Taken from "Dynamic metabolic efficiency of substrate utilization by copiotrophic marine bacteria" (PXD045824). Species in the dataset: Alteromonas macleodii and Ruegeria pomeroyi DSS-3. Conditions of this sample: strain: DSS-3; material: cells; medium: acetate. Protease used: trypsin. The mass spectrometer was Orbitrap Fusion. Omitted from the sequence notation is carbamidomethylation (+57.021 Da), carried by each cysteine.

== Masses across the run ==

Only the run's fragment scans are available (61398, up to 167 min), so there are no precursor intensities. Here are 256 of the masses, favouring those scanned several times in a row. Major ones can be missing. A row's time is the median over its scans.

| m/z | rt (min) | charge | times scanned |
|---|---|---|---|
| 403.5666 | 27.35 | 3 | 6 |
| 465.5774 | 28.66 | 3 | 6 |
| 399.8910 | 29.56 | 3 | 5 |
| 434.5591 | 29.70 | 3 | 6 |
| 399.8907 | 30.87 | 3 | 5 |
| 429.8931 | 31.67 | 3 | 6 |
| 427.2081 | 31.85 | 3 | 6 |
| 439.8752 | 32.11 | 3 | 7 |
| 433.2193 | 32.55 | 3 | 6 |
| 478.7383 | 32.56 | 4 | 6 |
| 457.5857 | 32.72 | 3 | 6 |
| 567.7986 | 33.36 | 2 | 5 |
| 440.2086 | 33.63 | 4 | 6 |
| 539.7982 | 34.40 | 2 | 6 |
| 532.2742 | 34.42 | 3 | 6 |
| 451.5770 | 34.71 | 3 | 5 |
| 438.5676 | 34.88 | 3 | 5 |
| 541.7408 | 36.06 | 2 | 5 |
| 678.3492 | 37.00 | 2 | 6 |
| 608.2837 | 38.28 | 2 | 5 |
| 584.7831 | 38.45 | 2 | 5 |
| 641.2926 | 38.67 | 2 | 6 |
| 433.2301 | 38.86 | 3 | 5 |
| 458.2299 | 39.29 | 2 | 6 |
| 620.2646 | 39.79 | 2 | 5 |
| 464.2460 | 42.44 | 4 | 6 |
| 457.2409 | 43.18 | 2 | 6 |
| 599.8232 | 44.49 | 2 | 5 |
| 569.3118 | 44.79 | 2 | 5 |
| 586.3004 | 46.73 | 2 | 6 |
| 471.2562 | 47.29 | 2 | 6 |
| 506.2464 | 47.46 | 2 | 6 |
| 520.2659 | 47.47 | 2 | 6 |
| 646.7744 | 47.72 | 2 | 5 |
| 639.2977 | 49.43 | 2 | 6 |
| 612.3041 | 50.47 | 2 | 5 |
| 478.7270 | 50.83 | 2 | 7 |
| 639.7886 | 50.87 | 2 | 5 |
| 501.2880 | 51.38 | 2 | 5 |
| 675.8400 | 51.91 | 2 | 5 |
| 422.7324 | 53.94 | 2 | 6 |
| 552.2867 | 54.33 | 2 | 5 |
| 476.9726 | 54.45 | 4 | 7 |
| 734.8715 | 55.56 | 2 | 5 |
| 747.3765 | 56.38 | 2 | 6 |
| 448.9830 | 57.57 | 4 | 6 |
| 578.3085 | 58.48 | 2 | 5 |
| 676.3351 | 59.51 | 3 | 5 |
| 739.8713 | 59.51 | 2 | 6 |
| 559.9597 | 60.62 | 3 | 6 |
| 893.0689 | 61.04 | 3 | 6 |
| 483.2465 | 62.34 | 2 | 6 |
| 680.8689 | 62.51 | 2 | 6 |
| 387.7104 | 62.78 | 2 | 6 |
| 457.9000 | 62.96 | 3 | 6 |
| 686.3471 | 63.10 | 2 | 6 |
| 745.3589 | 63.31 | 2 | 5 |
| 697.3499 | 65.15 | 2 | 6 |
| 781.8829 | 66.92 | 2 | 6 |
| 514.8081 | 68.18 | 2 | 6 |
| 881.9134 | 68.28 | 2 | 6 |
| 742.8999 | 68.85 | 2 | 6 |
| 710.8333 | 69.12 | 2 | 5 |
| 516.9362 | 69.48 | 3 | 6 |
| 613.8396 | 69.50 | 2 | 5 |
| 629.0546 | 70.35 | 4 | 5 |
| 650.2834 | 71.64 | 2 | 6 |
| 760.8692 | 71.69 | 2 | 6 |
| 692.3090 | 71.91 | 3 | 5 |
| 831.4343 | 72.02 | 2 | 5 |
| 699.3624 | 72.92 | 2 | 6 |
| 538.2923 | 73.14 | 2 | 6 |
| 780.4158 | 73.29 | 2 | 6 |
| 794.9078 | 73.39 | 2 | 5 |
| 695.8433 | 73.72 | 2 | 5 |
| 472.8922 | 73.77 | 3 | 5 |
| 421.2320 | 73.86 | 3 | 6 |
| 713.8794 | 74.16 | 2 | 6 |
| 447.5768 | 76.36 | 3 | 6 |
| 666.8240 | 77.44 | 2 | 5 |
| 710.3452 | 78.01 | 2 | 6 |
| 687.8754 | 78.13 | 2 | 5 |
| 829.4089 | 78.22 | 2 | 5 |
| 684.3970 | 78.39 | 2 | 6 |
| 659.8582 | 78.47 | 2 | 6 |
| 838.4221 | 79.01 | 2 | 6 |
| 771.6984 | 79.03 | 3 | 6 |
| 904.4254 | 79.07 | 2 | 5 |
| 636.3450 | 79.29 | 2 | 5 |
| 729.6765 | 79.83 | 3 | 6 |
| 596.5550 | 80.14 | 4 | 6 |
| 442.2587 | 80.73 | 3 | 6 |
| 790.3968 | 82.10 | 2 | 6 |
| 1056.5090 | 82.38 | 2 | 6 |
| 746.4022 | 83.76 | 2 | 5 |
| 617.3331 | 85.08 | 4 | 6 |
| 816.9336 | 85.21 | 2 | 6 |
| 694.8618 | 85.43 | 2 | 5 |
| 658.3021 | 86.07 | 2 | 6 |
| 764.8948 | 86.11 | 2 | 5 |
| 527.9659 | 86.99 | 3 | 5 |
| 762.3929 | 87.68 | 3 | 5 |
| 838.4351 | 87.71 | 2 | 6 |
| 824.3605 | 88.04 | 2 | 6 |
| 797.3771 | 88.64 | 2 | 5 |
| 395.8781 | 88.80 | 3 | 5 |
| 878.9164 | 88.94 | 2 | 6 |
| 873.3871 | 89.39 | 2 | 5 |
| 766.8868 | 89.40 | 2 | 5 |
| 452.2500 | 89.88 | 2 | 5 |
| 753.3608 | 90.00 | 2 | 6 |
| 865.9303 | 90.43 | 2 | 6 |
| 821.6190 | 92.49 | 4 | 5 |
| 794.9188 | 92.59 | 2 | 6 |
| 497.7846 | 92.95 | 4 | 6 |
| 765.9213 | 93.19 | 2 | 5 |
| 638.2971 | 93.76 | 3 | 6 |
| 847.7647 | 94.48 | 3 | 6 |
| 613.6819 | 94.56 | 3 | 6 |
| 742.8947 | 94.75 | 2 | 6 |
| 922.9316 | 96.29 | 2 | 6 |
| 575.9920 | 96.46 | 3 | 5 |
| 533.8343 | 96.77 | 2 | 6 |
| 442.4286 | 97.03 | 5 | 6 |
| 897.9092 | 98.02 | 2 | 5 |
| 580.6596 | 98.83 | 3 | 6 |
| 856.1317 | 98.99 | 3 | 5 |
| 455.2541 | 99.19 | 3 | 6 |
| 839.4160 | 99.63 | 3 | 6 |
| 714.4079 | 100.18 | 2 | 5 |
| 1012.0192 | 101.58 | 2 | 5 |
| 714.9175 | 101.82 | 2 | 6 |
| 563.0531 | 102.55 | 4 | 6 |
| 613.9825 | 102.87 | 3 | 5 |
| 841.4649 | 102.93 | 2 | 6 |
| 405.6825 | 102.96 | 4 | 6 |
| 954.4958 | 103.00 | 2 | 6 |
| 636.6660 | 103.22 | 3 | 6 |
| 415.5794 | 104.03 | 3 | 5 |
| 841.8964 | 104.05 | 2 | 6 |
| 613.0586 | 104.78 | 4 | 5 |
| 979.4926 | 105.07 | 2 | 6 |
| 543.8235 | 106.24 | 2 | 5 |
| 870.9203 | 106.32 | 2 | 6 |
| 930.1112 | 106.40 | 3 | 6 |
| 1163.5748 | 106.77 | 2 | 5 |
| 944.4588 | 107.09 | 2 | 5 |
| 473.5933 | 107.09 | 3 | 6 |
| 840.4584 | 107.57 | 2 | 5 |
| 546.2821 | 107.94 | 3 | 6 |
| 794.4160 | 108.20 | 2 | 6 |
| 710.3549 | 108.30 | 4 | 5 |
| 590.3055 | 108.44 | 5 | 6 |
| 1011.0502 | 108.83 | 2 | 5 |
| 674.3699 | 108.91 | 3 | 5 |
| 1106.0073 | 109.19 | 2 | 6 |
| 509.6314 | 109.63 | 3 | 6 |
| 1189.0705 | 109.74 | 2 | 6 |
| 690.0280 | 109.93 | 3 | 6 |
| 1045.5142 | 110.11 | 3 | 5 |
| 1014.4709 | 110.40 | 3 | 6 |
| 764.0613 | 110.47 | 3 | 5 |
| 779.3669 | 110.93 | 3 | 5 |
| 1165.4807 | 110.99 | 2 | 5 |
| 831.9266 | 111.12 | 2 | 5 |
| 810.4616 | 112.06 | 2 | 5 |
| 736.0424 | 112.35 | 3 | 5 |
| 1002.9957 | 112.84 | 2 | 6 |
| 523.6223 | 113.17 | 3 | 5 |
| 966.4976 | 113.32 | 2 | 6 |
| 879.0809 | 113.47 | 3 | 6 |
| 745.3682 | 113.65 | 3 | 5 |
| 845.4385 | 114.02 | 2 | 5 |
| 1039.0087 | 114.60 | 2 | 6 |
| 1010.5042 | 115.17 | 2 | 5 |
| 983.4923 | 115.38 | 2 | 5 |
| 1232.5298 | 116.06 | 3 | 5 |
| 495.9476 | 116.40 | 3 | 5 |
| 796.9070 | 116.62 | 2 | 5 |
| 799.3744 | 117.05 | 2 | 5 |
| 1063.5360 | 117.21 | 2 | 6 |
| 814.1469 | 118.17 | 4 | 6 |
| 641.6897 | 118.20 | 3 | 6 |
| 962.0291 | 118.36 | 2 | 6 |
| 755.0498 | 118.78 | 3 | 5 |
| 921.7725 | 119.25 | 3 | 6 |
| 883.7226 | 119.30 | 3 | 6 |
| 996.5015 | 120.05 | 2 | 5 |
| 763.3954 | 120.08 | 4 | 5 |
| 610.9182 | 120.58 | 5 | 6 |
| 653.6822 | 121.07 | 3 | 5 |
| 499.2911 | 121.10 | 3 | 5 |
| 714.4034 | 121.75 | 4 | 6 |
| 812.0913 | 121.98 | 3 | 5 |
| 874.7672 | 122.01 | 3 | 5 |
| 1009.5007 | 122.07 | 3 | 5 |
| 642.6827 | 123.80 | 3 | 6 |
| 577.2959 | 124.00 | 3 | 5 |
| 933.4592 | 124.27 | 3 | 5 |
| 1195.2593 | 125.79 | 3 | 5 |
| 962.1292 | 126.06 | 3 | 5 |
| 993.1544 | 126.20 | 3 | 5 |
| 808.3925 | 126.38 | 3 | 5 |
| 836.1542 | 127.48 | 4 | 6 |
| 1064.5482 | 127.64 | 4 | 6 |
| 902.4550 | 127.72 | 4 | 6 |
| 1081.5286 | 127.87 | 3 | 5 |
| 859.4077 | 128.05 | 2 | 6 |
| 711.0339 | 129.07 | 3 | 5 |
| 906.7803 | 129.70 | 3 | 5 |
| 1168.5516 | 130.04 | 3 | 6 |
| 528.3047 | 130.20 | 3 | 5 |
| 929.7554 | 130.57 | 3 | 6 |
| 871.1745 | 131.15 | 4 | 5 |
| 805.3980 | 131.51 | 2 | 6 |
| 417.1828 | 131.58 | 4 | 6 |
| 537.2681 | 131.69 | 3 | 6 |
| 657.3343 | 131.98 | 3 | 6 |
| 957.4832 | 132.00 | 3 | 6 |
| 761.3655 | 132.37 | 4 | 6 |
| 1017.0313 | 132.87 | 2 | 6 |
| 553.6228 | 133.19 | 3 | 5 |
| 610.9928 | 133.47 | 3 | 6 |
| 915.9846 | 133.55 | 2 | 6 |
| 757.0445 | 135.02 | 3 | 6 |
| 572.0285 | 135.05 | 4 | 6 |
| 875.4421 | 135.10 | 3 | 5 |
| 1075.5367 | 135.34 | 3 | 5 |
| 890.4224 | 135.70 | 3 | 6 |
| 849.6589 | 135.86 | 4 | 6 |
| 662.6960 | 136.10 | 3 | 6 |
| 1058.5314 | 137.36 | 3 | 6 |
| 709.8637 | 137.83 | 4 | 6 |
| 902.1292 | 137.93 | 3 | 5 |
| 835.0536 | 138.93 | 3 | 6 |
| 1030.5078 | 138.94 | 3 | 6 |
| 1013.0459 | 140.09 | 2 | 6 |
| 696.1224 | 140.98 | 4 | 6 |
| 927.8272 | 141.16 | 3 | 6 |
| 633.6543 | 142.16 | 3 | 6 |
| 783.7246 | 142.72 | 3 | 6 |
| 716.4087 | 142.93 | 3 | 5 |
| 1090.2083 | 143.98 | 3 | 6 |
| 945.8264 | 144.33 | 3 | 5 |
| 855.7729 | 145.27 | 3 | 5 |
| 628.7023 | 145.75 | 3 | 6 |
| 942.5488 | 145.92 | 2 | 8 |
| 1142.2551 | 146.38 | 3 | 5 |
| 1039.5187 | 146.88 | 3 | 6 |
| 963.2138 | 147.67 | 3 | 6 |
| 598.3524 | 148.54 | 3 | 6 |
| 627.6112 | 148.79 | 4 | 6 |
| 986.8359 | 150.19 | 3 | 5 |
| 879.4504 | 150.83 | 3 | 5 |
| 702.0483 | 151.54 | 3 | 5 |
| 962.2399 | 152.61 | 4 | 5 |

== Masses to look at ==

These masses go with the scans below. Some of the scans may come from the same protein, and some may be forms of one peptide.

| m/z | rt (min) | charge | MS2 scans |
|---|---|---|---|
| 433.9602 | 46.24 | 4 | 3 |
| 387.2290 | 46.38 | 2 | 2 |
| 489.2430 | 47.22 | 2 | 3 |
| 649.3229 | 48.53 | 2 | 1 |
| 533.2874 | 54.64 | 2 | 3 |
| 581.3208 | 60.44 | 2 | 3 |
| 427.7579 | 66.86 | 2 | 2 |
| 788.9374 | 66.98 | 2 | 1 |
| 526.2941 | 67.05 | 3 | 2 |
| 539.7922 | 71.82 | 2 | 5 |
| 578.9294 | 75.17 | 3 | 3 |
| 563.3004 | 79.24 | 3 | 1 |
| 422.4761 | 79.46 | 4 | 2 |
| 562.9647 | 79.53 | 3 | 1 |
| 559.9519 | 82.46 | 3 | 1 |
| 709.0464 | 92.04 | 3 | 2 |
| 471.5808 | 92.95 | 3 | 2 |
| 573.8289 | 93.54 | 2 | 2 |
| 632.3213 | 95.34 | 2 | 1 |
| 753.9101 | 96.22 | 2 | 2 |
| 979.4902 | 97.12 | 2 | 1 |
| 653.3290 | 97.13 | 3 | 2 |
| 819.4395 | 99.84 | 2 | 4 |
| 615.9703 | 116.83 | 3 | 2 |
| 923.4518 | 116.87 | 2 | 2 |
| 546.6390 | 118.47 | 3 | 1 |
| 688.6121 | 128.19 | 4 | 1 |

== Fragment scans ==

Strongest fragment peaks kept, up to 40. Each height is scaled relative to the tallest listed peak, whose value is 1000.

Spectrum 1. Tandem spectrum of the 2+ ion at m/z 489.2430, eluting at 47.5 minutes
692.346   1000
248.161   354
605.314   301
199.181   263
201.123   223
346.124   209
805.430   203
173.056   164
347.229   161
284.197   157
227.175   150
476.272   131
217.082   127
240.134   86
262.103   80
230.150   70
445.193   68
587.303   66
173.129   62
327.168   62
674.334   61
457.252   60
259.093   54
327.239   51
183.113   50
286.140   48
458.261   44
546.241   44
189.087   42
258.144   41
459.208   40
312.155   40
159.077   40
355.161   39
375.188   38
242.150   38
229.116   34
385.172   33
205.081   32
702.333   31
Top hit: GDLSEEVTK
Confidence in the match: 99%
What each peak is: [(692.35, "y6"), (248.16, "y2"), (605.31, "y5"), (201.12, "internal-LS"), (346.12, "internal-SEE"), (805.43, "y7"), (173.06, "b2"), (347.23, "y3"), (476.27, "y4"), (217.08, "internal-SE"), (230.15, "y2-H2O"), (445.19, "internal-DLSE"), (587.30, "y5-H2O"), (173.13, "internal-LS-CO"), (674.33, "y6-H2O"), (259.09, "internal-EE"), (183.11, "internal-LS-H2O"), (286.14, "b3"), (458.26, "y4-H2O"), (189.09, "internal-SE-CO"), (258.14, "a3"), (459.21, "internal-LSEE"), (355.16, "b4-H2O"), (229.12, "internal-DL")]

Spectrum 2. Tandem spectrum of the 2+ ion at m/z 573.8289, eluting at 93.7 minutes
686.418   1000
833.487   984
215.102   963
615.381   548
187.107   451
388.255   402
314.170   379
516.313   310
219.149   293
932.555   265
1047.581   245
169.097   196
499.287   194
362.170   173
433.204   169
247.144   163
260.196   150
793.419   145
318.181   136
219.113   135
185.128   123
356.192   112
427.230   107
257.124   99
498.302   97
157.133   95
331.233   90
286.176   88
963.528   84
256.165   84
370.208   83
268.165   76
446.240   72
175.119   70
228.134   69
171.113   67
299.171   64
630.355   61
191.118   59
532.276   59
Top hit: VDVFAVQGALK
Confidence in the match: 99%
What each peak is: [(686.42, "y7"), (833.49, "y8"), (215.10, "b2"), (615.38, "y6"), (187.11, "a2"), (388.26, "y4"), (314.17, "b3"), (516.31, "y5"), (219.15, "internal-VF-CO"), (932.56, "y9"), (1047.58, "y10"), (499.29, "y5-NH3"), (362.17, "internal-DVF"), (433.20, "internal-DVFA"), (247.14, "internal-VF"), (260.20, "y2"), (318.18, "internal-VFA"), (219.11, "internal-FA"), (185.13, "internal-AL"), (356.19, "internal-AVQG"), (257.12, "internal-QGA"), (157.13, "internal-AL-CO"), (331.23, "y3"), (286.18, "a3"), (370.21, "internal-QGAL"), (446.24, "internal-FAVQ"), (228.13, "internal-VQ"), (171.11, "internal-AV"), (299.17, "internal-AVQ"), (191.12, "internal-FA-CO"), (532.28, "b5")]

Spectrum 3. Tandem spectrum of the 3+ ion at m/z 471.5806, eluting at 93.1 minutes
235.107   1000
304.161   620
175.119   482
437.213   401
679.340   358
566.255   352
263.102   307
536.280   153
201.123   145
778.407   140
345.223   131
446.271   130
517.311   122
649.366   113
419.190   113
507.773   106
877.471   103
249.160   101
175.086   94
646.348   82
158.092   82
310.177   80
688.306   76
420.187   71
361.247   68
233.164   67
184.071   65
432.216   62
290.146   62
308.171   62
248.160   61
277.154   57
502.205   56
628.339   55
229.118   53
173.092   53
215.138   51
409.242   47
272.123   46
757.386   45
Top hit: NNGLHVELVFDR
Confidence in the match: 99%
What each peak is: [(175.12, "y1"), (437.21, "y3"), (536.28, "y4"), (778.41, "y6"), (649.37, "y5"), (507.77, "y8^2"), (877.47, "y7"), (158.09, "y1-NH3"), (420.19, "y3-NH3"), (290.15, "y2"), (308.17, "internal-GLH")]
Likely also present: LYTDFEEATGIR/3 at m/z 472.23, with b2 277.15, y3 345.22, y4 446.27, y5 517.31, y6 646.35

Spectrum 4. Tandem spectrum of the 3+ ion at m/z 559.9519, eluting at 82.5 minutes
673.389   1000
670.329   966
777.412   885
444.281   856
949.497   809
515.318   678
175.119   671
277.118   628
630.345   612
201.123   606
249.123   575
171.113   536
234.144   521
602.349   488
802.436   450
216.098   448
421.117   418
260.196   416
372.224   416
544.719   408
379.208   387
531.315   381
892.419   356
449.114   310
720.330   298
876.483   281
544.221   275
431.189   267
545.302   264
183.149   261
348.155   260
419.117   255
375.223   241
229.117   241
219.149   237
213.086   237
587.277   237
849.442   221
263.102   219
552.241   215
Top hit: SGSQAGVSQVFDAPISK
Confidence in the match: 99%
What each peak is: [(777.41, "y7"), (444.28, "y4"), (515.32, "y5"), (630.35, "y6"), (234.14, "y2"), (876.48, "y8"), (431.19, "b5"), (587.28, "b7")]
Likely also present: AVFEAAGVDLK/2 at m/z 560.31, with b2 171.11, y2 260.20, y3 375.22, y5 531.32, y6 602.35, y7 673.39, y9 949.50

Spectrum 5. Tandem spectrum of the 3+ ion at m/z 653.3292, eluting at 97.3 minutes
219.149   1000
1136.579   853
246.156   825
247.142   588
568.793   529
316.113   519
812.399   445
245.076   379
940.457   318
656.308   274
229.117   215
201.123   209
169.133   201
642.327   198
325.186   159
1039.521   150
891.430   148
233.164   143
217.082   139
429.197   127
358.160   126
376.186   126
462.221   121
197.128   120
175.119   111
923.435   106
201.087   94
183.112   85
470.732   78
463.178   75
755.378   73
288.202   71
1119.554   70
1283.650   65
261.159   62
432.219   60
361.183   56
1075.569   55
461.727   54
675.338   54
Top hit: VFLDEAFPVQGVSHADAR
Confidence in the match: 99%
What each peak is: [(219.15, "a2"), (1136.58, "y11"), (246.16, "y2"), (247.14, "b2"), (568.79, "y11^2"), (316.11, "internal-DEA"), (812.40, "y8"), (245.08, "internal-DE"), (940.46, "y9"), (656.31, "y6"), (229.12, "internal-LD"), (201.12, "internal-LD-CO"), (169.13, "internal-PV-CO"), (642.33, "y12^2"), (325.19, "internal-PVQ"), (1039.52, "y10"), (233.16, "internal-FL-CO"), (217.08, "internal-DE-CO"), (429.20, "internal-LDEA"), (358.16, "internal-LDE"), (376.19, "internal-FLD"), (462.22, "y9-NH3^2"), (197.13, "internal-PV"), (175.12, "y1"), (923.44, "y9-NH3"), (201.09, "internal-EA"), (470.73, "y9^2"), (463.18, "internal-DEAF"), (755.38, "y7"), (1119.55, "y11-NH3"), (1283.65, "y12"), (261.16, "internal-FL"), (432.22, "y4"), (361.18, "y3"), (461.73, "y9-H2O^2"), (675.34, "b6")]

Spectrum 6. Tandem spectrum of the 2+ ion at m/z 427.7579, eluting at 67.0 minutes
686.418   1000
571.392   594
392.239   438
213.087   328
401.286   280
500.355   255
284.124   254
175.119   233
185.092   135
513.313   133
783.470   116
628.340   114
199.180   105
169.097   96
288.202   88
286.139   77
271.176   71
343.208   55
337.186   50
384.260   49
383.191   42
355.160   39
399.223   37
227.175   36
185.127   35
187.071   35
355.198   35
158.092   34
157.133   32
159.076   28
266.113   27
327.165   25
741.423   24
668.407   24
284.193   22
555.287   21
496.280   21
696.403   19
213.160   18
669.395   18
Top hit: APDAVLLR
Confidence in the match: 99%
What each peak is: [(686.42, "y6"), (571.39, "y5"), (392.24, "y7^2"), (213.09, "internal-PD"), (401.29, "y3"), (500.36, "y4"), (284.12, "b3"), (175.12, "y1"), (185.09, "internal-PD-CO"), (783.47, "y7"), (199.18, "internal-LL-CO"), (169.10, "b2"), (288.20, "y2"), (286.14, "internal-DAV"), (271.18, "y2-NH3"), (384.26, "y3-NH3"), (383.19, "internal-PDAV"), (355.16, "b4"), (399.22, "internal-DAVL"), (227.18, "internal-LL"), (187.07, "internal-DA"), (158.09, "y1-NH3"), (159.08, "internal-DA-CO"), (266.11, "b3-H2O"), (327.17, "a4"), (668.41, "y6-H2O"), (213.16, "internal-VL"), (669.40, "y6-NH3")]

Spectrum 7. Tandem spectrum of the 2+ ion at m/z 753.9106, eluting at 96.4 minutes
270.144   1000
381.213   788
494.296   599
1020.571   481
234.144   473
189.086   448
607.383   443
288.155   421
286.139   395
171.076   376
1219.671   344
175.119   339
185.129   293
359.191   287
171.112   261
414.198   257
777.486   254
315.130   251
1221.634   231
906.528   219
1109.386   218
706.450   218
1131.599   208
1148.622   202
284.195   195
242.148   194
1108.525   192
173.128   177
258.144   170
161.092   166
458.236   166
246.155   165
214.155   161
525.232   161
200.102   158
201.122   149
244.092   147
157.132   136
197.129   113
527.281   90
Top hit: STVAQNEAVIIFSK
Confidence in the match: 99%
What each peak is: [(270.14, "b3-H2O"), (381.21, "y3"), (494.30, "y4"), (1020.57, "y9"), (234.14, "y2"), (189.09, "b2"), (607.38, "y5"), (288.16, "b3"), (171.08, "b2-H2O"), (1219.67, "y11"), (359.19, "b4"), (171.11, "internal-VA"), (414.20, "internal-NEAV"), (777.49, "y7"), (315.13, "internal-NEA"), (906.53, "y8"), (706.45, "y6"), (1131.60, "y10-NH3"), (1148.62, "y10"), (284.20, "internal-AVI"), (173.13, "internal-TV-CO"), (161.09, "a2"), (200.10, "internal-AQ"), (201.12, "internal-TV"), (244.09, "internal-NE")]

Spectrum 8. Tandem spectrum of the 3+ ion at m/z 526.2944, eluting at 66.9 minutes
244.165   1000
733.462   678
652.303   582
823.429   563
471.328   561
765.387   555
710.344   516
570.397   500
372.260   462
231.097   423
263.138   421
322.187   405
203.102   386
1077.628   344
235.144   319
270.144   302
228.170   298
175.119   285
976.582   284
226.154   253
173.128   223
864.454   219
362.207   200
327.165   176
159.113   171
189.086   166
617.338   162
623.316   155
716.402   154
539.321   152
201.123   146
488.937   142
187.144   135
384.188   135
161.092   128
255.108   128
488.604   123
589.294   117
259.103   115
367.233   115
Top hit: AGGNSLTGSVYVVKPK
Confidence in the match: 90%
What each peak is: [(244.17, "y2"), (733.46, "y6"), (471.33, "y4"), (570.40, "y5"), (372.26, "y3"), (1077.63, "y10"), (976.58, "y9"), (226.15, "y2-H2O"), (362.21, "internal-VYV"), (539.32, "y10^2"), (259.10, "internal-GNS"), (367.23, "y6^2")]

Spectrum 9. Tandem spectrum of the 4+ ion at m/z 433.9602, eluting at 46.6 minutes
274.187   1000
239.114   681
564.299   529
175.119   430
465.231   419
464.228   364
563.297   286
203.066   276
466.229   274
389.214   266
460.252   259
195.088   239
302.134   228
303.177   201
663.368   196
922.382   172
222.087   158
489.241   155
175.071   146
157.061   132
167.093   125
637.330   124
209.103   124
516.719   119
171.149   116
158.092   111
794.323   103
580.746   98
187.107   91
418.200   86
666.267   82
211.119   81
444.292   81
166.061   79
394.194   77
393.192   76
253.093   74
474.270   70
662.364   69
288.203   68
Top hit: THPVGCHDQAGLADVR
Confidence in the match: 99%
What each peak is: [(274.19, "y2"), (239.11, "b2"), (175.12, "y1"), (464.23, "y9-NH3^2"), (389.21, "y3"), (460.25, "y4"), (516.72, "b9^2"), (158.09, "y1-NH3"), (580.75, "b11^2"), (666.27, "internal-PVGCHD"), (211.12, "a2"), (253.09, "internal-HD")]

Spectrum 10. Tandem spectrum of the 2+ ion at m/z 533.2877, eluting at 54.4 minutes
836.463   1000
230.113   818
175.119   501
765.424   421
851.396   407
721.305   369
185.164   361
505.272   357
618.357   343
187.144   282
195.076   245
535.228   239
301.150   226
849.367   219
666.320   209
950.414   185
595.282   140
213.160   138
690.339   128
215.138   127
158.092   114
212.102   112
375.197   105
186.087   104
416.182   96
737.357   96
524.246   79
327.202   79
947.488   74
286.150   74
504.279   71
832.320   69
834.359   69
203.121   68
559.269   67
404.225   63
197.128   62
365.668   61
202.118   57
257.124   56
Top hit: TQAFITTQR
Confidence in the match: 99%
What each peak is: [(836.46, "y7"), (230.11, "b2"), (175.12, "y1"), (765.42, "y6"), (505.27, "y4"), (618.36, "y5"), (301.15, "b3"), (158.09, "y1-NH3"), (212.10, "b2-H2O"), (947.49, "y8-NH3"), (286.15, "y2-NH3"), (404.23, "y3"), (202.12, "a2")]
Likely also present: ITQWCAER/2 at m/z 532.25, with b2 215.14, y3 375.20, y4 535.23, y5 721.31, y6 849.37, y7 950.41

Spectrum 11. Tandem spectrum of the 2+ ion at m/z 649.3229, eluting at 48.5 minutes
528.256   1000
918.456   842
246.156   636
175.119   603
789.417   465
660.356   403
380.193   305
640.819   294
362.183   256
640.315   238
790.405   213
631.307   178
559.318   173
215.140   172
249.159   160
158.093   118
Top hit: ELHEETAIEAR
Confidence in the match: 99%
What each peak is: [(528.26, "y9^2"), (918.46, "y8"), (246.16, "y2"), (175.12, "y1"), (789.42, "y7"), (660.36, "y6"), (380.19, "b3"), (640.82, "precursor-NH3^2"), (362.18, "b3-H2O"), (640.32, "precursor-H2O^2"), (559.32, "y5"), (215.14, "a2"), (158.09, "y1-NH3")]

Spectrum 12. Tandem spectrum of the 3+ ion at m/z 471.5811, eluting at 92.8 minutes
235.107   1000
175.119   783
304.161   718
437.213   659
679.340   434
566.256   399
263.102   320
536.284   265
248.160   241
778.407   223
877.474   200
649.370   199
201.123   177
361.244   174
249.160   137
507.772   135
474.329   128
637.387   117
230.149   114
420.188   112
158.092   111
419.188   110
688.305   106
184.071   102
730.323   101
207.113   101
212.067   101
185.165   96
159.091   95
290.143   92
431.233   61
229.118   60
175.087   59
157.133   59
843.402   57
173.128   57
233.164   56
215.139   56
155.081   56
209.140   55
Same precursor as scan 3 and at about the same time. The peaks in common include that scan's y1, y2, y3, y4, y5, y6, y7 and y8^2.
Top hit: NNGLHVELVFDR
Confidence in the match: 99%
What each peak is: [(175.12, "y1"), (437.21, "y3"), (536.28, "y4"), (778.41, "y6"), (877.47, "y7"), (649.37, "y5"), (507.77, "y8^2"), (420.19, "y3-NH3"), (158.09, "y1-NH3"), (212.07, "b2-NH3"), (290.14, "y2")]

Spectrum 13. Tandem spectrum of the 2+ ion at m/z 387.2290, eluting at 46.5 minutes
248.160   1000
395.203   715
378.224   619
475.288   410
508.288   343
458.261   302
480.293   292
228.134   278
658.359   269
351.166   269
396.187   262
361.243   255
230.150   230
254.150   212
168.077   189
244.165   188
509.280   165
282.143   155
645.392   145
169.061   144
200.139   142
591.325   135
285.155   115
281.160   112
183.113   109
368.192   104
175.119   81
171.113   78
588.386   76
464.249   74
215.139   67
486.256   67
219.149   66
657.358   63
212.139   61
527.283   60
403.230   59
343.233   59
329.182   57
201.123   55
Top hit: QGLNITK
Confidence in the match: 99%
What each peak is: [(248.16, "y2"), (395.20, "b4-H2O"), (378.22, "precursor-H2O^2"), (475.29, "y4"), (508.29, "b5-H2O"), (458.26, "y4-NH3"), (228.13, "internal-LN"), (396.19, "b4-NH3"), (361.24, "y3"), (230.15, "y2-H2O"), (168.08, "b2-H2O"), (509.28, "b5-NH3"), (282.14, "b3-NH3"), (645.39, "y6"), (169.06, "b2-NH3"), (200.14, "internal-LN-CO"), (285.16, "internal-GLN"), (281.16, "b3-H2O"), (171.11, "internal-GL"), (215.14, "internal-IT"), (343.23, "y3-H2O"), (329.18, "internal-NIT")]

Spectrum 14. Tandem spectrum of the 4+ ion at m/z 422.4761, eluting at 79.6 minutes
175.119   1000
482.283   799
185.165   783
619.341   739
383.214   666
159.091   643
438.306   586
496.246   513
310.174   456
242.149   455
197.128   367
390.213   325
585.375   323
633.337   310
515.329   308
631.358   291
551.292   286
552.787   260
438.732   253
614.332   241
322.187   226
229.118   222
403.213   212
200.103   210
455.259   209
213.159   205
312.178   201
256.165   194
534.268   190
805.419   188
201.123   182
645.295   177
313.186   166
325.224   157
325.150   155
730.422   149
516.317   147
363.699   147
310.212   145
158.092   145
Top hit: AALQAQIDAWHVAHR
Confidence in the match: 99%
What each peak is: [(175.12, "y1"), (482.28, "y4"), (619.34, "y5"), (383.21, "y3"), (159.09, "immonium W"), (496.25, "y8^2"), (310.17, "y5^2"), (242.15, "internal-LQ"), (552.79, "y9^2"), (438.73, "y7^2"), (229.12, "internal-ID"), (403.21, "y6^2"), (200.10, "internal-QA"), (455.26, "b5"), (312.18, "y2"), (256.17, "b3"), (805.42, "y6"), (201.12, "internal-ID-CO"), (313.19, "internal-ALQ"), (158.09, "y1-NH3")]
Likely also present: KPVLFEQTFR/3 at m/z 422.24, with y2 322.19, b3 325.22, b4 438.31, y4 551.29, b5 585.38

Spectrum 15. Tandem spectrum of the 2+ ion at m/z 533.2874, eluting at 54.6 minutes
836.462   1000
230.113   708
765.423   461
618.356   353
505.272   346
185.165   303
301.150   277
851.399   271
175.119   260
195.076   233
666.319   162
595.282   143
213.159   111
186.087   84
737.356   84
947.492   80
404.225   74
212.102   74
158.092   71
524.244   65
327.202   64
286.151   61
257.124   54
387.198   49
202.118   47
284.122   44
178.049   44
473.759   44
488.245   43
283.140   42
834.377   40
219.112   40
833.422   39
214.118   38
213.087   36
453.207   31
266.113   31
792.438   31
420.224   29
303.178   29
The same precursor as scan 10 and at about the same time. Shared peaks include that scan's b2, b3, y1, y3, y4, y5, y6 and y7.
Top hit: TQAFITTQR
Confidence in the match: 99%
What each peak is: [(836.46, "y7"), (230.11, "b2"), (765.42, "y6"), (618.36, "y5"), (505.27, "y4"), (301.15, "b3"), (175.12, "y1"), (947.49, "y8-NH3"), (404.23, "y3"), (212.10, "b2-H2O"), (158.09, "y1-NH3"), (286.15, "y2-NH3"), (387.20, "y3-NH3"), (202.12, "a2"), (284.12, "b3-NH3"), (473.76, "y8-H2O^2"), (488.25, "y4-NH3"), (283.14, "b3-H2O"), (219.11, "internal-AF"), (213.09, "b2-NH3"), (303.18, "y2")]

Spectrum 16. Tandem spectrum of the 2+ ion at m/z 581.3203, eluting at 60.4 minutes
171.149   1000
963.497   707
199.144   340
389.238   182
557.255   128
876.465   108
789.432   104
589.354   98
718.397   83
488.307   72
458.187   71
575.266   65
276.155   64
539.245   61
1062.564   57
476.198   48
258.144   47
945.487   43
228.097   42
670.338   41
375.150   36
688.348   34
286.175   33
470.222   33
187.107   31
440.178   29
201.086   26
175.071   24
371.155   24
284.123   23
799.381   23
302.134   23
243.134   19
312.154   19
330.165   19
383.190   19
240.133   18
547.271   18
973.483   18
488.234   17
Top hit: VVSSAETVLEK
Confidence in the match: 99%
What each peak is: [(171.15, "a2"), (963.50, "y9"), (199.14, "b2"), (389.24, "y3"), (876.47, "y8"), (789.43, "y7"), (589.35, "y5"), (718.40, "y6"), (488.31, "y4"), (276.16, "y2"), (1062.56, "y10"), (258.14, "y2-H2O"), (945.49, "y9-H2O"), (375.15, "internal-SSAE"), (286.18, "b3"), (187.11, "internal-VS"), (201.09, "internal-AE"), (175.07, "internal-SS"), (284.12, "internal-AET-H2O"), (302.13, "internal-AET"), (243.13, "internal-LE"), (312.15, "internal-ETV-H2O"), (330.17, "internal-ETV")]

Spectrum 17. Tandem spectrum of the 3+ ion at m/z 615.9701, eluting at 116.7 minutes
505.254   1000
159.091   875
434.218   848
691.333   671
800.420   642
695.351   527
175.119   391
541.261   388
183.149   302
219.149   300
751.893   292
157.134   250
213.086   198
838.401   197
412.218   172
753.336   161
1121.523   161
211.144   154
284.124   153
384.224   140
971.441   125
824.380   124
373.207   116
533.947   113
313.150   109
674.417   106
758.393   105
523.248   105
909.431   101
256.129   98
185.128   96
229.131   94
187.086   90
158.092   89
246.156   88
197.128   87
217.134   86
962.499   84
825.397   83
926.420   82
Top hit: ALPGTGVEPDAFWAGMAR
Confidence in the match: 65%
Alternative assignments: ALPGTGVEPADFWAGMAR (35%)
Another sequence also explains some of the peaks.
What each peak is (top candidate): [(505.25, "y5"), (159.09, "immonium W"), (434.22, "y4"), (691.33, "y6"), (175.12, "y1"), (541.26, "internal-PGTGVE"), (183.15, "internal-LP-CO"), (157.13, "a2"), (213.09, "internal-PD"), (838.40, "y7"), (412.22, "internal-PGTGV"), (1121.52, "y10"), (211.14, "internal-LP"), (284.12, "internal-PDA"), (313.15, "internal-PGTG"), (909.43, "y8"), (256.13, "internal-PGT"), (185.13, "b2"), (229.13, "y2-NH3"), (158.09, "y1-NH3"), (246.16, "y2")]

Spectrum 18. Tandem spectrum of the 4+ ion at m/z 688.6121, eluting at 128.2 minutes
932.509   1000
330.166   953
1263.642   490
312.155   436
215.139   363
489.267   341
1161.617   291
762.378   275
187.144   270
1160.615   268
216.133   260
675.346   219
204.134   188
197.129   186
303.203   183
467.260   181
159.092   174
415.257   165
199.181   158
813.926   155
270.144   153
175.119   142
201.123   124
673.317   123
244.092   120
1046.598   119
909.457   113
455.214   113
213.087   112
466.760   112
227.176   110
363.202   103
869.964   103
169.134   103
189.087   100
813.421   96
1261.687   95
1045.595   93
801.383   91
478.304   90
Top hit: STVAQNEAVIIFSKPVSAFSWGEVGK
Confidence in the match: 90%
What each peak is: [(1263.64, "y12"), (489.27, "y5"), (762.38, "y7"), (1160.62, "b22^2"), (675.35, "y6"), (204.13, "y2"), (303.20, "y3"), (159.09, "immonium W"), (813.93, "y15^2 isotope"), (270.14, "b3-H2O"), (909.46, "y8"), (363.20, "internal-FSK"), (869.96, "y16^2"), (189.09, "b2"), (813.42, "y15^2"), (801.38, "b8")]

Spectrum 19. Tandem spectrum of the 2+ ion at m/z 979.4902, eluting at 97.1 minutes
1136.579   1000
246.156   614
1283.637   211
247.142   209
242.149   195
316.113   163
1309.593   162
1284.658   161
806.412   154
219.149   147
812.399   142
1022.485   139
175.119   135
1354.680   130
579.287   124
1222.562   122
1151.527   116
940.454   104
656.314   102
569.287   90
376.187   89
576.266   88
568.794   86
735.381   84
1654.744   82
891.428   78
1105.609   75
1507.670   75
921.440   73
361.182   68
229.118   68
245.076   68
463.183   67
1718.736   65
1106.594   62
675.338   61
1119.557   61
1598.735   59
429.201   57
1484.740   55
Same neutral mass as scan 5, in a different charge state and at about the same time. Shared peaks include that scan's y2, y3, y6, y8, y9, y11, y11^2 and y12.
Top hit: VFLDEAFPVQGVSHADAR
Confidence in the match: 99%
What each peak is: [(1136.58, "y11"), (246.16, "y2"), (1283.64, "y12"), (247.14, "b2"), (316.11, "internal-DEA"), (1284.66, "b12-H2O"), (219.15, "a2"), (812.40, "y8"), (1022.49, "y10-NH3"), (175.12, "y1"), (1354.68, "y13"), (940.45, "y9"), (656.31, "y6"), (569.29, "y5"), (376.19, "internal-FLD"), (568.79, "y11^2"), (921.44, "y17-NH3^2"), (361.18, "y3"), (229.12, "internal-LD"), (245.08, "internal-DE"), (463.18, "internal-DEAF"), (675.34, "b6"), (1119.56, "y11-NH3"), (1598.74, "y15")]
Likely also present: LQFDM[+15.9949]SAETDAGVAFDAR/2 at m/z 980.43, with b2 242.15, y5 579.29, y7 735.38, y8 806.41, y11 1151.53, y12 1222.56, y13 1309.59, y16 1718.74

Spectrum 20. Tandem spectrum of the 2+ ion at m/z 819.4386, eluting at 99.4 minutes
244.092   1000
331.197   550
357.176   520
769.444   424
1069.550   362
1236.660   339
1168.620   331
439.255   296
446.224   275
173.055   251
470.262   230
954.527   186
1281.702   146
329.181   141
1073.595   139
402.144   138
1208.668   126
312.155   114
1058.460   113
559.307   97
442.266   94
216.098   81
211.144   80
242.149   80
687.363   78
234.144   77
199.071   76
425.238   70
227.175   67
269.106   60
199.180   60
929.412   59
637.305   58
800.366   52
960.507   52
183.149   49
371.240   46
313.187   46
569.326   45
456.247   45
Top hit: DGALLVDGQPLIDPSK
Confidence in the match: 99%
What each peak is: [(244.09, "b3"), (331.20, "y3"), (357.18, "b4"), (769.44, "y7"), (1069.55, "y10"), (1168.62, "y11"), (439.26, "internal-PLID"), (446.22, "y4"), (173.06, "b2"), (470.26, "b5"), (954.53, "y9"), (1281.70, "y12"), (329.18, "a4"), (559.31, "y5"), (442.27, "a5"), (216.10, "a3"), (211.14, "internal-PL"), (242.15, "internal-GAL"), (234.14, "y2"), (227.18, "internal-LL"), (199.18, "internal-LL-CO"), (183.15, "internal-PL-CO"), (313.19, "y3-H2O"), (569.33, "b6")]

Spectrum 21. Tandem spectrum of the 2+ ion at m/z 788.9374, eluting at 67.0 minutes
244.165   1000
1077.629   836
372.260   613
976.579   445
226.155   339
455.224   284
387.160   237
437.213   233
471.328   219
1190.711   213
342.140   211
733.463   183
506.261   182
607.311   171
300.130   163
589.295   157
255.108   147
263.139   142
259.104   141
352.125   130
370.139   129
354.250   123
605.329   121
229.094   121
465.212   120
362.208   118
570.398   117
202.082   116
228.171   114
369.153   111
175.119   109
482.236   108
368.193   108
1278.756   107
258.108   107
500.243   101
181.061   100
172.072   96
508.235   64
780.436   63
The same neutral mass as scan 8, at another charge and at about the same time. Shared peaks include scan 8's y2, y3, y4, y5, y6, y9 and y10.
Top hit: AGGNSLTGSVYVVKPK
Confidence in the match: 99%
What each peak is: [(244.17, "y2"), (1077.63, "y10"), (372.26, "y3"), (976.58, "y9"), (226.16, "y2-H2O"), (387.16, "b5"), (471.33, "y4"), (1190.71, "y11"), (733.46, "y6"), (300.13, "b4"), (263.14, "internal-VY"), (259.10, "internal-GNS"), (370.14, "b5-NH3"), (354.25, "y3-H2O"), (229.09, "internal-GGN"), (362.21, "internal-VYV"), (570.40, "y5"), (202.08, "internal-NS"), (228.17, "internal-VK"), (369.15, "b5-H2O"), (482.24, "b6-H2O"), (500.24, "b6"), (172.07, "internal-GN")]

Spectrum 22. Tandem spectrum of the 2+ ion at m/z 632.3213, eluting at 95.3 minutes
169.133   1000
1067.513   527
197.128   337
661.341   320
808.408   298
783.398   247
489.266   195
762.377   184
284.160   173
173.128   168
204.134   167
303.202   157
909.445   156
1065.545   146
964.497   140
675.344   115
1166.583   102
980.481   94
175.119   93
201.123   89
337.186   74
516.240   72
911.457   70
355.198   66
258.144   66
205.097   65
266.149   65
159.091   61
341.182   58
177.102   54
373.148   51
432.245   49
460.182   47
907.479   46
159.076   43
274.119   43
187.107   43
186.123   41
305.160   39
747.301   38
Against scan 18, this peptide measures about 1487.79 Da lighter. The peaks in common include scan 18's y2, y3, y5, y6, y7 and y8.
Top hit: PVSAFSWGEVGK
Confidence in the match: 99%
What each peak is: [(169.13, "a2"), (1067.51, "y10"), (197.13, "b2"), (489.27, "y5"), (762.38, "y7"), (284.16, "b3"), (204.13, "y2"), (303.20, "y3"), (909.45, "y8"), (675.34, "y6"), (1166.58, "y11"), (980.48, "y9"), (337.19, "b4-H2O"), (355.20, "b4"), (258.14, "internal-VSA"), (266.15, "b3-H2O"), (159.09, "immonium W"), (373.15, "internal-WGE"), (432.25, "y4"), (460.18, "internal-SWGE"), (159.08, "internal-SA"), (274.12, "internal-SW"), (187.11, "y2-NH3"), (186.12, "y2-H2O")]

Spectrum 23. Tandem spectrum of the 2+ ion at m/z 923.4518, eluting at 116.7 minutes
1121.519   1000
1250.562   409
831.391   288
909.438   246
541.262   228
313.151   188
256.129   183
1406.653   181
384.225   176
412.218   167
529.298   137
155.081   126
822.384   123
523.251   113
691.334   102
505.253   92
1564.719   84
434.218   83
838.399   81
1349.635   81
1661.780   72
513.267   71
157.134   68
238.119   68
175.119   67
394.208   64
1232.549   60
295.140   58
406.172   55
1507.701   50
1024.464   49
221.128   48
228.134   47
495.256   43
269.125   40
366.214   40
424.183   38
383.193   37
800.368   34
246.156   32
Top hit: ALPGTGVEPDAFWAGMAR
Confidence in the match: 98%
What each peak is: [(1121.52, "y10"), (1250.56, "y11"), (831.39, "y16^2"), (909.44, "y8"), (541.26, "internal-PGTGVE"), (313.15, "internal-PGTG"), (256.13, "internal-PGT"), (1406.65, "y13"), (412.22, "internal-PGTGV"), (155.08, "internal-PG"), (822.38, "y16-H2O^2"), (691.33, "y6"), (505.25, "y5"), (1564.72, "y15"), (434.22, "y4"), (838.40, "y7"), (1349.64, "y12"), (1661.78, "y16"), (157.13, "a2"), (238.12, "internal-PGT-H2O"), (175.12, "y1"), (1232.55, "y11-H2O"), (1507.70, "y14"), (1024.46, "y9"), (383.19, "internal-GVEP"), (246.16, "y2")]

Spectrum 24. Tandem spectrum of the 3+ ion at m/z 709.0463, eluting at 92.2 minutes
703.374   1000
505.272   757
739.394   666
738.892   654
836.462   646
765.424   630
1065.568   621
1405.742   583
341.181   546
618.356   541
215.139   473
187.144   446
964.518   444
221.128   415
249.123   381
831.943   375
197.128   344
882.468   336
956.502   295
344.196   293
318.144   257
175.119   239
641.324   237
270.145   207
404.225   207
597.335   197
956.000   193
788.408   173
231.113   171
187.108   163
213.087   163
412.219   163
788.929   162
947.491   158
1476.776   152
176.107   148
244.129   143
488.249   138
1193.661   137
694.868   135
Against scan 10, the neutral mass is about 1059.56 Da heavier. Recurring here: scan 10's y1, y3, y4, y5, y6 and y7.
Top hit: LTFTSVAPDKTQAFITTQR
Confidence in the match: 99%
What each peak is: [(703.37, "y12^2"), (505.27, "y4"), (739.39, "y13^2 isotope"), (738.89, "y13^2"), (836.46, "y7"), (765.42, "y6"), (1065.57, "y9"), (1405.74, "y12"), (341.18, "internal-PDK"), (618.36, "y5"), (215.14, "b2"), (187.14, "a2"), (964.52, "y8"), (221.13, "internal-TF-CO"), (249.12, "internal-TF"), (831.94, "y15^2"), (197.13, "b2-H2O"), (882.47, "y16^2"), (956.50, "y17^2 isotope"), (344.20, "b3-H2O"), (175.12, "y1"), (641.32, "internal-PDKTQA"), (404.23, "y3"), (597.34, "y10^2"), (956.00, "y17^2"), (231.11, "internal-TF-H2O"), (187.11, "internal-SV"), (213.09, "internal-PD"), (412.22, "internal-APDK"), (947.49, "y8-NH3"), (1476.78, "y13"), (244.13, "internal-DK"), (488.25, "y4-NH3"), (1193.66, "y10"), (694.87, "y12-NH3^2")]

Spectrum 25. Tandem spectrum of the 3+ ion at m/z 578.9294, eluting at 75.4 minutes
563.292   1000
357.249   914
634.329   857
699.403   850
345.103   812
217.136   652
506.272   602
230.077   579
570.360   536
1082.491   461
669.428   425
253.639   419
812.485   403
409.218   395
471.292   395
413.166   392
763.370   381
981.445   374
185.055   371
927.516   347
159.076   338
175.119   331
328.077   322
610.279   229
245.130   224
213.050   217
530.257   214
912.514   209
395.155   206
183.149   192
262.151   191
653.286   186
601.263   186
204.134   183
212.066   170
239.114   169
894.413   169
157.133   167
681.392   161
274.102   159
Top hit: TGDEIHTSMEAGPFSR
Confidence in the match: 99%
What each peak is: [(563.29, "y5"), (634.33, "y6"), (506.27, "y4"), (1082.49, "y10"), (253.64, "y4^2"), (409.22, "y3"), (763.37, "y7"), (981.45, "y9"), (159.08, "b2"), (175.12, "y1"), (610.28, "y11^2"), (245.13, "internal-PF"), (262.15, "y2"), (653.29, "b6"), (239.11, "internal-HT"), (894.41, "y8"), (274.10, "b3")]
Likely also present: DNDLEVNPLK/2 at m/z 578.79, with b2 230.08, b3 345.10, y3 357.25, y4 471.29, y5 570.36, y6 699.40, y7 812.49, y8 927.52

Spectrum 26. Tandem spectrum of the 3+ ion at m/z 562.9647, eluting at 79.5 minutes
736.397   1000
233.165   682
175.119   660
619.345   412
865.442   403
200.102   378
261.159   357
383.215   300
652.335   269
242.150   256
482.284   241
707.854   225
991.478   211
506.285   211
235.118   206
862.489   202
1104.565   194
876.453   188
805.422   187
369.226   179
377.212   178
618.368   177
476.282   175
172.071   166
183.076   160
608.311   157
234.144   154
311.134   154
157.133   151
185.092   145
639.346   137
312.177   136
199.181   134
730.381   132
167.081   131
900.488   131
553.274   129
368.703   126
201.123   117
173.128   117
The same neutral mass as scan 14, at another charge and at about the same time. Recurring here: that scan's y1, y2, y3, y4, y5 and y6.
Top hit: AALQAQIDAWHVAHR
Confidence in the match: 99%
What each peak is: [(175.12, "y1"), (619.35, "y5"), (865.44, "b9-NH3"), (383.22, "y3"), (652.34, "y11^2"), (482.28, "y4"), (707.85, "y12-NH3^2"), (991.48, "y8"), (1104.57, "y9"), (876.45, "y7"), (805.42, "y6"), (608.31, "y10-NH3^2"), (312.18, "y2")]

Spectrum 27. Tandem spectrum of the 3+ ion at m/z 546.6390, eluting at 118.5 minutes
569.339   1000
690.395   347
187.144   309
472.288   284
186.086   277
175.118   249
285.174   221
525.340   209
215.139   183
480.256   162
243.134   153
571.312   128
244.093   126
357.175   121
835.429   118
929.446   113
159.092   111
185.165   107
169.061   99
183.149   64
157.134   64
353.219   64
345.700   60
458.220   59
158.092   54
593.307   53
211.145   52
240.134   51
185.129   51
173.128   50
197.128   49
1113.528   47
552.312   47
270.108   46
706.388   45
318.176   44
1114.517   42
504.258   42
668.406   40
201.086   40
Top hit: AHVDGILEIPLASFR
Confidence in the match: 90%
What each peak is: [(690.40, "y6"), (175.12, "y1"), (480.26, "y4"), (835.43, "b8"), (345.70, "y6^2"), (158.09, "y1-NH3"), (593.31, "b6"), (706.39, "b7")]

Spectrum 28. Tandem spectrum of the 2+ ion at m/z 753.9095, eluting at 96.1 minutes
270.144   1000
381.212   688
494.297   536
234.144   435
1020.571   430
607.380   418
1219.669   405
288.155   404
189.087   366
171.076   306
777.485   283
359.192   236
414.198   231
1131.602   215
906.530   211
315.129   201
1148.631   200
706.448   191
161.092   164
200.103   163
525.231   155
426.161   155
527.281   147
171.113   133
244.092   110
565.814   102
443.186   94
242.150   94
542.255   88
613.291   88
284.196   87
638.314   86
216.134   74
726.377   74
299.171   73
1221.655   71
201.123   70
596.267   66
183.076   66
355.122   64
The same precursor as scan 7 and at about the same time. Recurring here: that scan's y4, y5, y6, y7, y8, y9, y10 and y11.
Top hit: STVAQNEAVIIFSK
Confidence in the match: 99%
What each peak is: [(270.14, "b3-H2O"), (381.21, "y3"), (494.30, "y4"), (234.14, "y2"), (1020.57, "y9"), (607.38, "y5"), (1219.67, "y11"), (288.16, "b3"), (189.09, "b2"), (171.08, "b2-H2O"), (777.49, "y7"), (359.19, "b4"), (414.20, "internal-NEAV"), (1131.60, "y10-NH3"), (906.53, "y8"), (315.13, "internal-NEA"), (1148.63, "y10"), (706.45, "y6"), (161.09, "a2"), (200.10, "internal-AQ"), (171.11, "internal-VA"), (244.09, "internal-NE"), (565.81, "y10-H2O^2"), (443.19, "internal-AQNE"), (284.20, "internal-AVI"), (216.13, "y2-H2O"), (299.17, "internal-VAQ"), (201.12, "internal-TV")]

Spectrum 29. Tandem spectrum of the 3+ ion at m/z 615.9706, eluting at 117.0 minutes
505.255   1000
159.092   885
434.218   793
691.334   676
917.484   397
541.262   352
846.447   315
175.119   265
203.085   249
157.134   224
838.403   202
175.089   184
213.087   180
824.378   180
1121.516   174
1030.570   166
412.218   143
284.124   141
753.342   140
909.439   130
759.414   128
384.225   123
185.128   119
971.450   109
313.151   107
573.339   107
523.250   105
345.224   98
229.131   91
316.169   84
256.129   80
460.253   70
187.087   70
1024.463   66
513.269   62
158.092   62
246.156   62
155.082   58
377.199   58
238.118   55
The same neutral mass as scan 23, at another charge and at about the same time. Shared peaks include scan 23's y2, y4, y5, y6, y7, y8, y9 and y10.
Top hit: ALPGTGVEPDAFWAGMAR
Confidence in the match: 95%
What each peak is: [(505.26, "y5"), (159.09, "immonium W"), (434.22, "y4"), (691.33, "y6"), (541.26, "internal-PGTGVE"), (175.12, "y1"), (157.13, "a2"), (838.40, "y7"), (213.09, "internal-PD"), (1121.52, "y10"), (412.22, "internal-PGTGV"), (284.12, "internal-PDA"), (909.44, "y8"), (185.13, "b2"), (313.15, "internal-PGTG"), (229.13, "y2-NH3"), (256.13, "internal-PGT"), (1024.46, "y9"), (158.09, "y1-NH3"), (246.16, "y2"), (155.08, "internal-PG"), (377.20, "y3"), (238.12, "internal-PGT-H2O")]
Likely also present: AMIASWLDAVR/2 at m/z 616.83, with b2 203.09, b3 316.17, y3 345.22, y4 460.25, y5 573.34, y6 759.41, y7 846.45, y8 917.48, y9 1030.57

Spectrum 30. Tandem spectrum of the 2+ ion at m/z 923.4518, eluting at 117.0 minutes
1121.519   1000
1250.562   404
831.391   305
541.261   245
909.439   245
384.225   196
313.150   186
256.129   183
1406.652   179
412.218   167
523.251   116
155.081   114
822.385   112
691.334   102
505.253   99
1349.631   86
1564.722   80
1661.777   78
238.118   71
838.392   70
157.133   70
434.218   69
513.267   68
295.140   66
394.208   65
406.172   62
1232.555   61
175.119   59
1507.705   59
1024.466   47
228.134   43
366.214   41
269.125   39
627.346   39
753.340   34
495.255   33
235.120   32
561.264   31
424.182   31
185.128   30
Same precursor as scan 23 and at about the same time. Shared peaks include that scan's y10, y11, y12, y13, y14, y15, y16 and y16^2.
Top hit: ALPGTGVEPDAFWAGMAR
Confidence in the match: 98%
What each peak is: [(1121.52, "y10"), (1250.56, "y11"), (831.39, "y16^2"), (541.26, "internal-PGTGVE"), (909.44, "y8"), (313.15, "internal-PGTG"), (256.13, "internal-PGT"), (1406.65, "y13"), (412.22, "internal-PGTGV"), (155.08, "internal-PG"), (822.39, "y16-H2O^2"), (691.33, "y6"), (505.25, "y5"), (1349.63, "y12"), (1564.72, "y15"), (1661.78, "y16"), (238.12, "internal-PGT-H2O"), (157.13, "a2"), (434.22, "y4"), (1232.56, "y11-H2O"), (175.12, "y1"), (1507.71, "y14"), (1024.47, "y9"), (561.26, "y10^2"), (185.13, "b2")]

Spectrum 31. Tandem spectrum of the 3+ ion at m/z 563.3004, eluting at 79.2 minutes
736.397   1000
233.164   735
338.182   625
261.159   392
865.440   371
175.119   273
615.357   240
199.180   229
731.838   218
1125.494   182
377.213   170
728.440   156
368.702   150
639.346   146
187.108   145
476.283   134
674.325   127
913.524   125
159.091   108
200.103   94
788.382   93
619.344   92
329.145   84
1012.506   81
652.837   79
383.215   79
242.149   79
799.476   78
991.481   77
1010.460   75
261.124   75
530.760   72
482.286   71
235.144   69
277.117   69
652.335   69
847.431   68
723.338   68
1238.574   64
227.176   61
Top hit: AALQAQIDAWHVAHR as its M+1 isotope
Confidence in the match: 80%
Alternative assignments: something unlisted (20%)
What each peak is: [(865.44, "b9-NH3"), (175.12, "y1"), (159.09, "immonium W"), (788.38, "y6-NH3"), (619.34, "y5"), (652.84, "b12^2"), (383.22, "y3"), (991.48, "y8"), (482.29, "y4"), (652.34, "y11^2")]

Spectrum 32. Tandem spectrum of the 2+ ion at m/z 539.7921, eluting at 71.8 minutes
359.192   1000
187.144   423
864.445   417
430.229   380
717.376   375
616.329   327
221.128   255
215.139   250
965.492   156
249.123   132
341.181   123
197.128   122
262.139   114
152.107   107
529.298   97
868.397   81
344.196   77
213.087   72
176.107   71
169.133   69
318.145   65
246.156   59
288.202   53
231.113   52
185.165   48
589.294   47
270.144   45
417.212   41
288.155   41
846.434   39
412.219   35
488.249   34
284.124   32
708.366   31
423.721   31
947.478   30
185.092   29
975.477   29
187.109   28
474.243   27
Relative to scan 24, the neutral mass is about 1046.55 Da lighter. The peaks in common include scan 24's b2. Moved by the same mass: scan 24's y12 to 359.19 (y3 here), y13 to 430.23 (y4 here).
Top hit: LTFTSVAPDK
Confidence in the match: 99%
What each peak is: [(359.19, "y3"), (187.14, "a2"), (864.45, "y8"), (430.23, "y4"), (717.38, "y7"), (616.33, "y6"), (221.13, "internal-TF-CO"), (215.14, "b2"), (965.49, "y9"), (249.12, "internal-TF"), (341.18, "y3-H2O"), (197.13, "b2-H2O"), (262.14, "y2"), (529.30, "y5"), (344.20, "b3-H2O"), (213.09, "internal-PD"), (231.11, "internal-TF-H2O"), (270.14, "internal-TSV-H2O"), (288.16, "internal-TSV"), (846.43, "y8-H2O"), (412.22, "y4-H2O"), (284.12, "internal-APD"), (423.72, "y8-H2O^2"), (947.48, "y9-H2O"), (185.09, "internal-PD-CO"), (187.11, "internal-SV"), (474.24, "y9-H2O^2")]

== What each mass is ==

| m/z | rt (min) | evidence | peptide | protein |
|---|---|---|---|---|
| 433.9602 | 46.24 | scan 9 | THPVGCHDQAGLADVR | glcB |
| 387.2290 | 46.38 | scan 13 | QGLNITK | Lipoprotein (V5V0K9) |
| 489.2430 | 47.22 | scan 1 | GDLSEEVTK | glcB |
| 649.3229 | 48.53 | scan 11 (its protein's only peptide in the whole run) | ELHEETAIEAR | Hydrolase, NUDIX family (Q5LX86) (rests on one peptide) |
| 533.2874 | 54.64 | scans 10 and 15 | TQAFITTQR | Lipoprotein (V5V0K9) |
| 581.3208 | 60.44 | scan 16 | VVSSAETVLEK | Lipoprotein (V5V0K9) |
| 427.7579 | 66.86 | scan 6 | APDAVLLR | glcB |
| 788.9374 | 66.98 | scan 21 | AGGNSLTGSVYVVKPK | glcB |
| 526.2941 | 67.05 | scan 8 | AGGNSLTGSVYVVKPK | glcB |
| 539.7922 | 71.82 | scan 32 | LTFTSVAPDK | Lipoprotein (V5V0K9) |
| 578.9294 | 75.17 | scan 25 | TGDEIHTSMEAGPFSR | glcB |
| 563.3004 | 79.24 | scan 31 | AALQAQIDAWHVAHR as its M+1 isotope (uncertain) | glcB, if the peptide is right |
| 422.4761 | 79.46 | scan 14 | AALQAQIDAWHVAHR | glcB |
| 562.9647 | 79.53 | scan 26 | AALQAQIDAWHVAHR | glcB |
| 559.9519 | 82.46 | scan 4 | SGSQAGVSQVFDAPISK | Lipoprotein (V5V0K9) |
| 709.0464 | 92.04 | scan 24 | LTFTSVAPDKTQAFITTQR | Lipoprotein (V5V0K9) |
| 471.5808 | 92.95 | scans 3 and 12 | NNGLHVELVFDR | glcB |
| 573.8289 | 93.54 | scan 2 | VDVFAVQGALK | glcB |
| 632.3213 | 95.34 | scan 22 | PVSAFSWGEVGK | Lipoprotein (V5V0K9) |
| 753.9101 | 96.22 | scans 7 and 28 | STVAQNEAVIIFSK | Lipoprotein (V5V0K9) |
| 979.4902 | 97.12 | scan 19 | VFLDEAFPVQGVSHADAR | glcB |
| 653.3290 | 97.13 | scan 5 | VFLDEAFPVQGVSHADAR | glcB |
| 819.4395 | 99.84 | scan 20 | DGALLVDGQPLIDPSK | glcB |
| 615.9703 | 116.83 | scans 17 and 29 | ALPGTGVEPDAFWAGMAR | glcB |
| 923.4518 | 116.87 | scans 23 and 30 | ALPGTGVEPDAFWAGMAR | glcB |
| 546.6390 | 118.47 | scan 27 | AHVDGILEIPLASFR | glcB |
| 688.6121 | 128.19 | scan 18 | STVAQNEAVIIFSKPVSAFSWGEVGK | Lipoprotein (V5V0K9) |

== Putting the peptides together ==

- Scans 1, 2, 3, 5, 6, 8, 9, 12, 14, 19, 20, 21, 23, 25, 26, 27, 29 and 30: 12 peptides of Malate synthase G (glcB, Q5LPK9). These scans cover residues 24-41, 58-72, 171-188, 194-209, 219-254, 290-298, 372-387, 452-467, 546-556 and 562-576 of its 715 residues. Scans 17 and 31 may belong here too.
- Scans 4, 7, 10, 13, 15, 16, 18, 22, 24, 28 and 32: 9 peptides of Lipoprotein (SPO2973a, V5V0K9). These scans cover residues 36-115 of its 144 residues.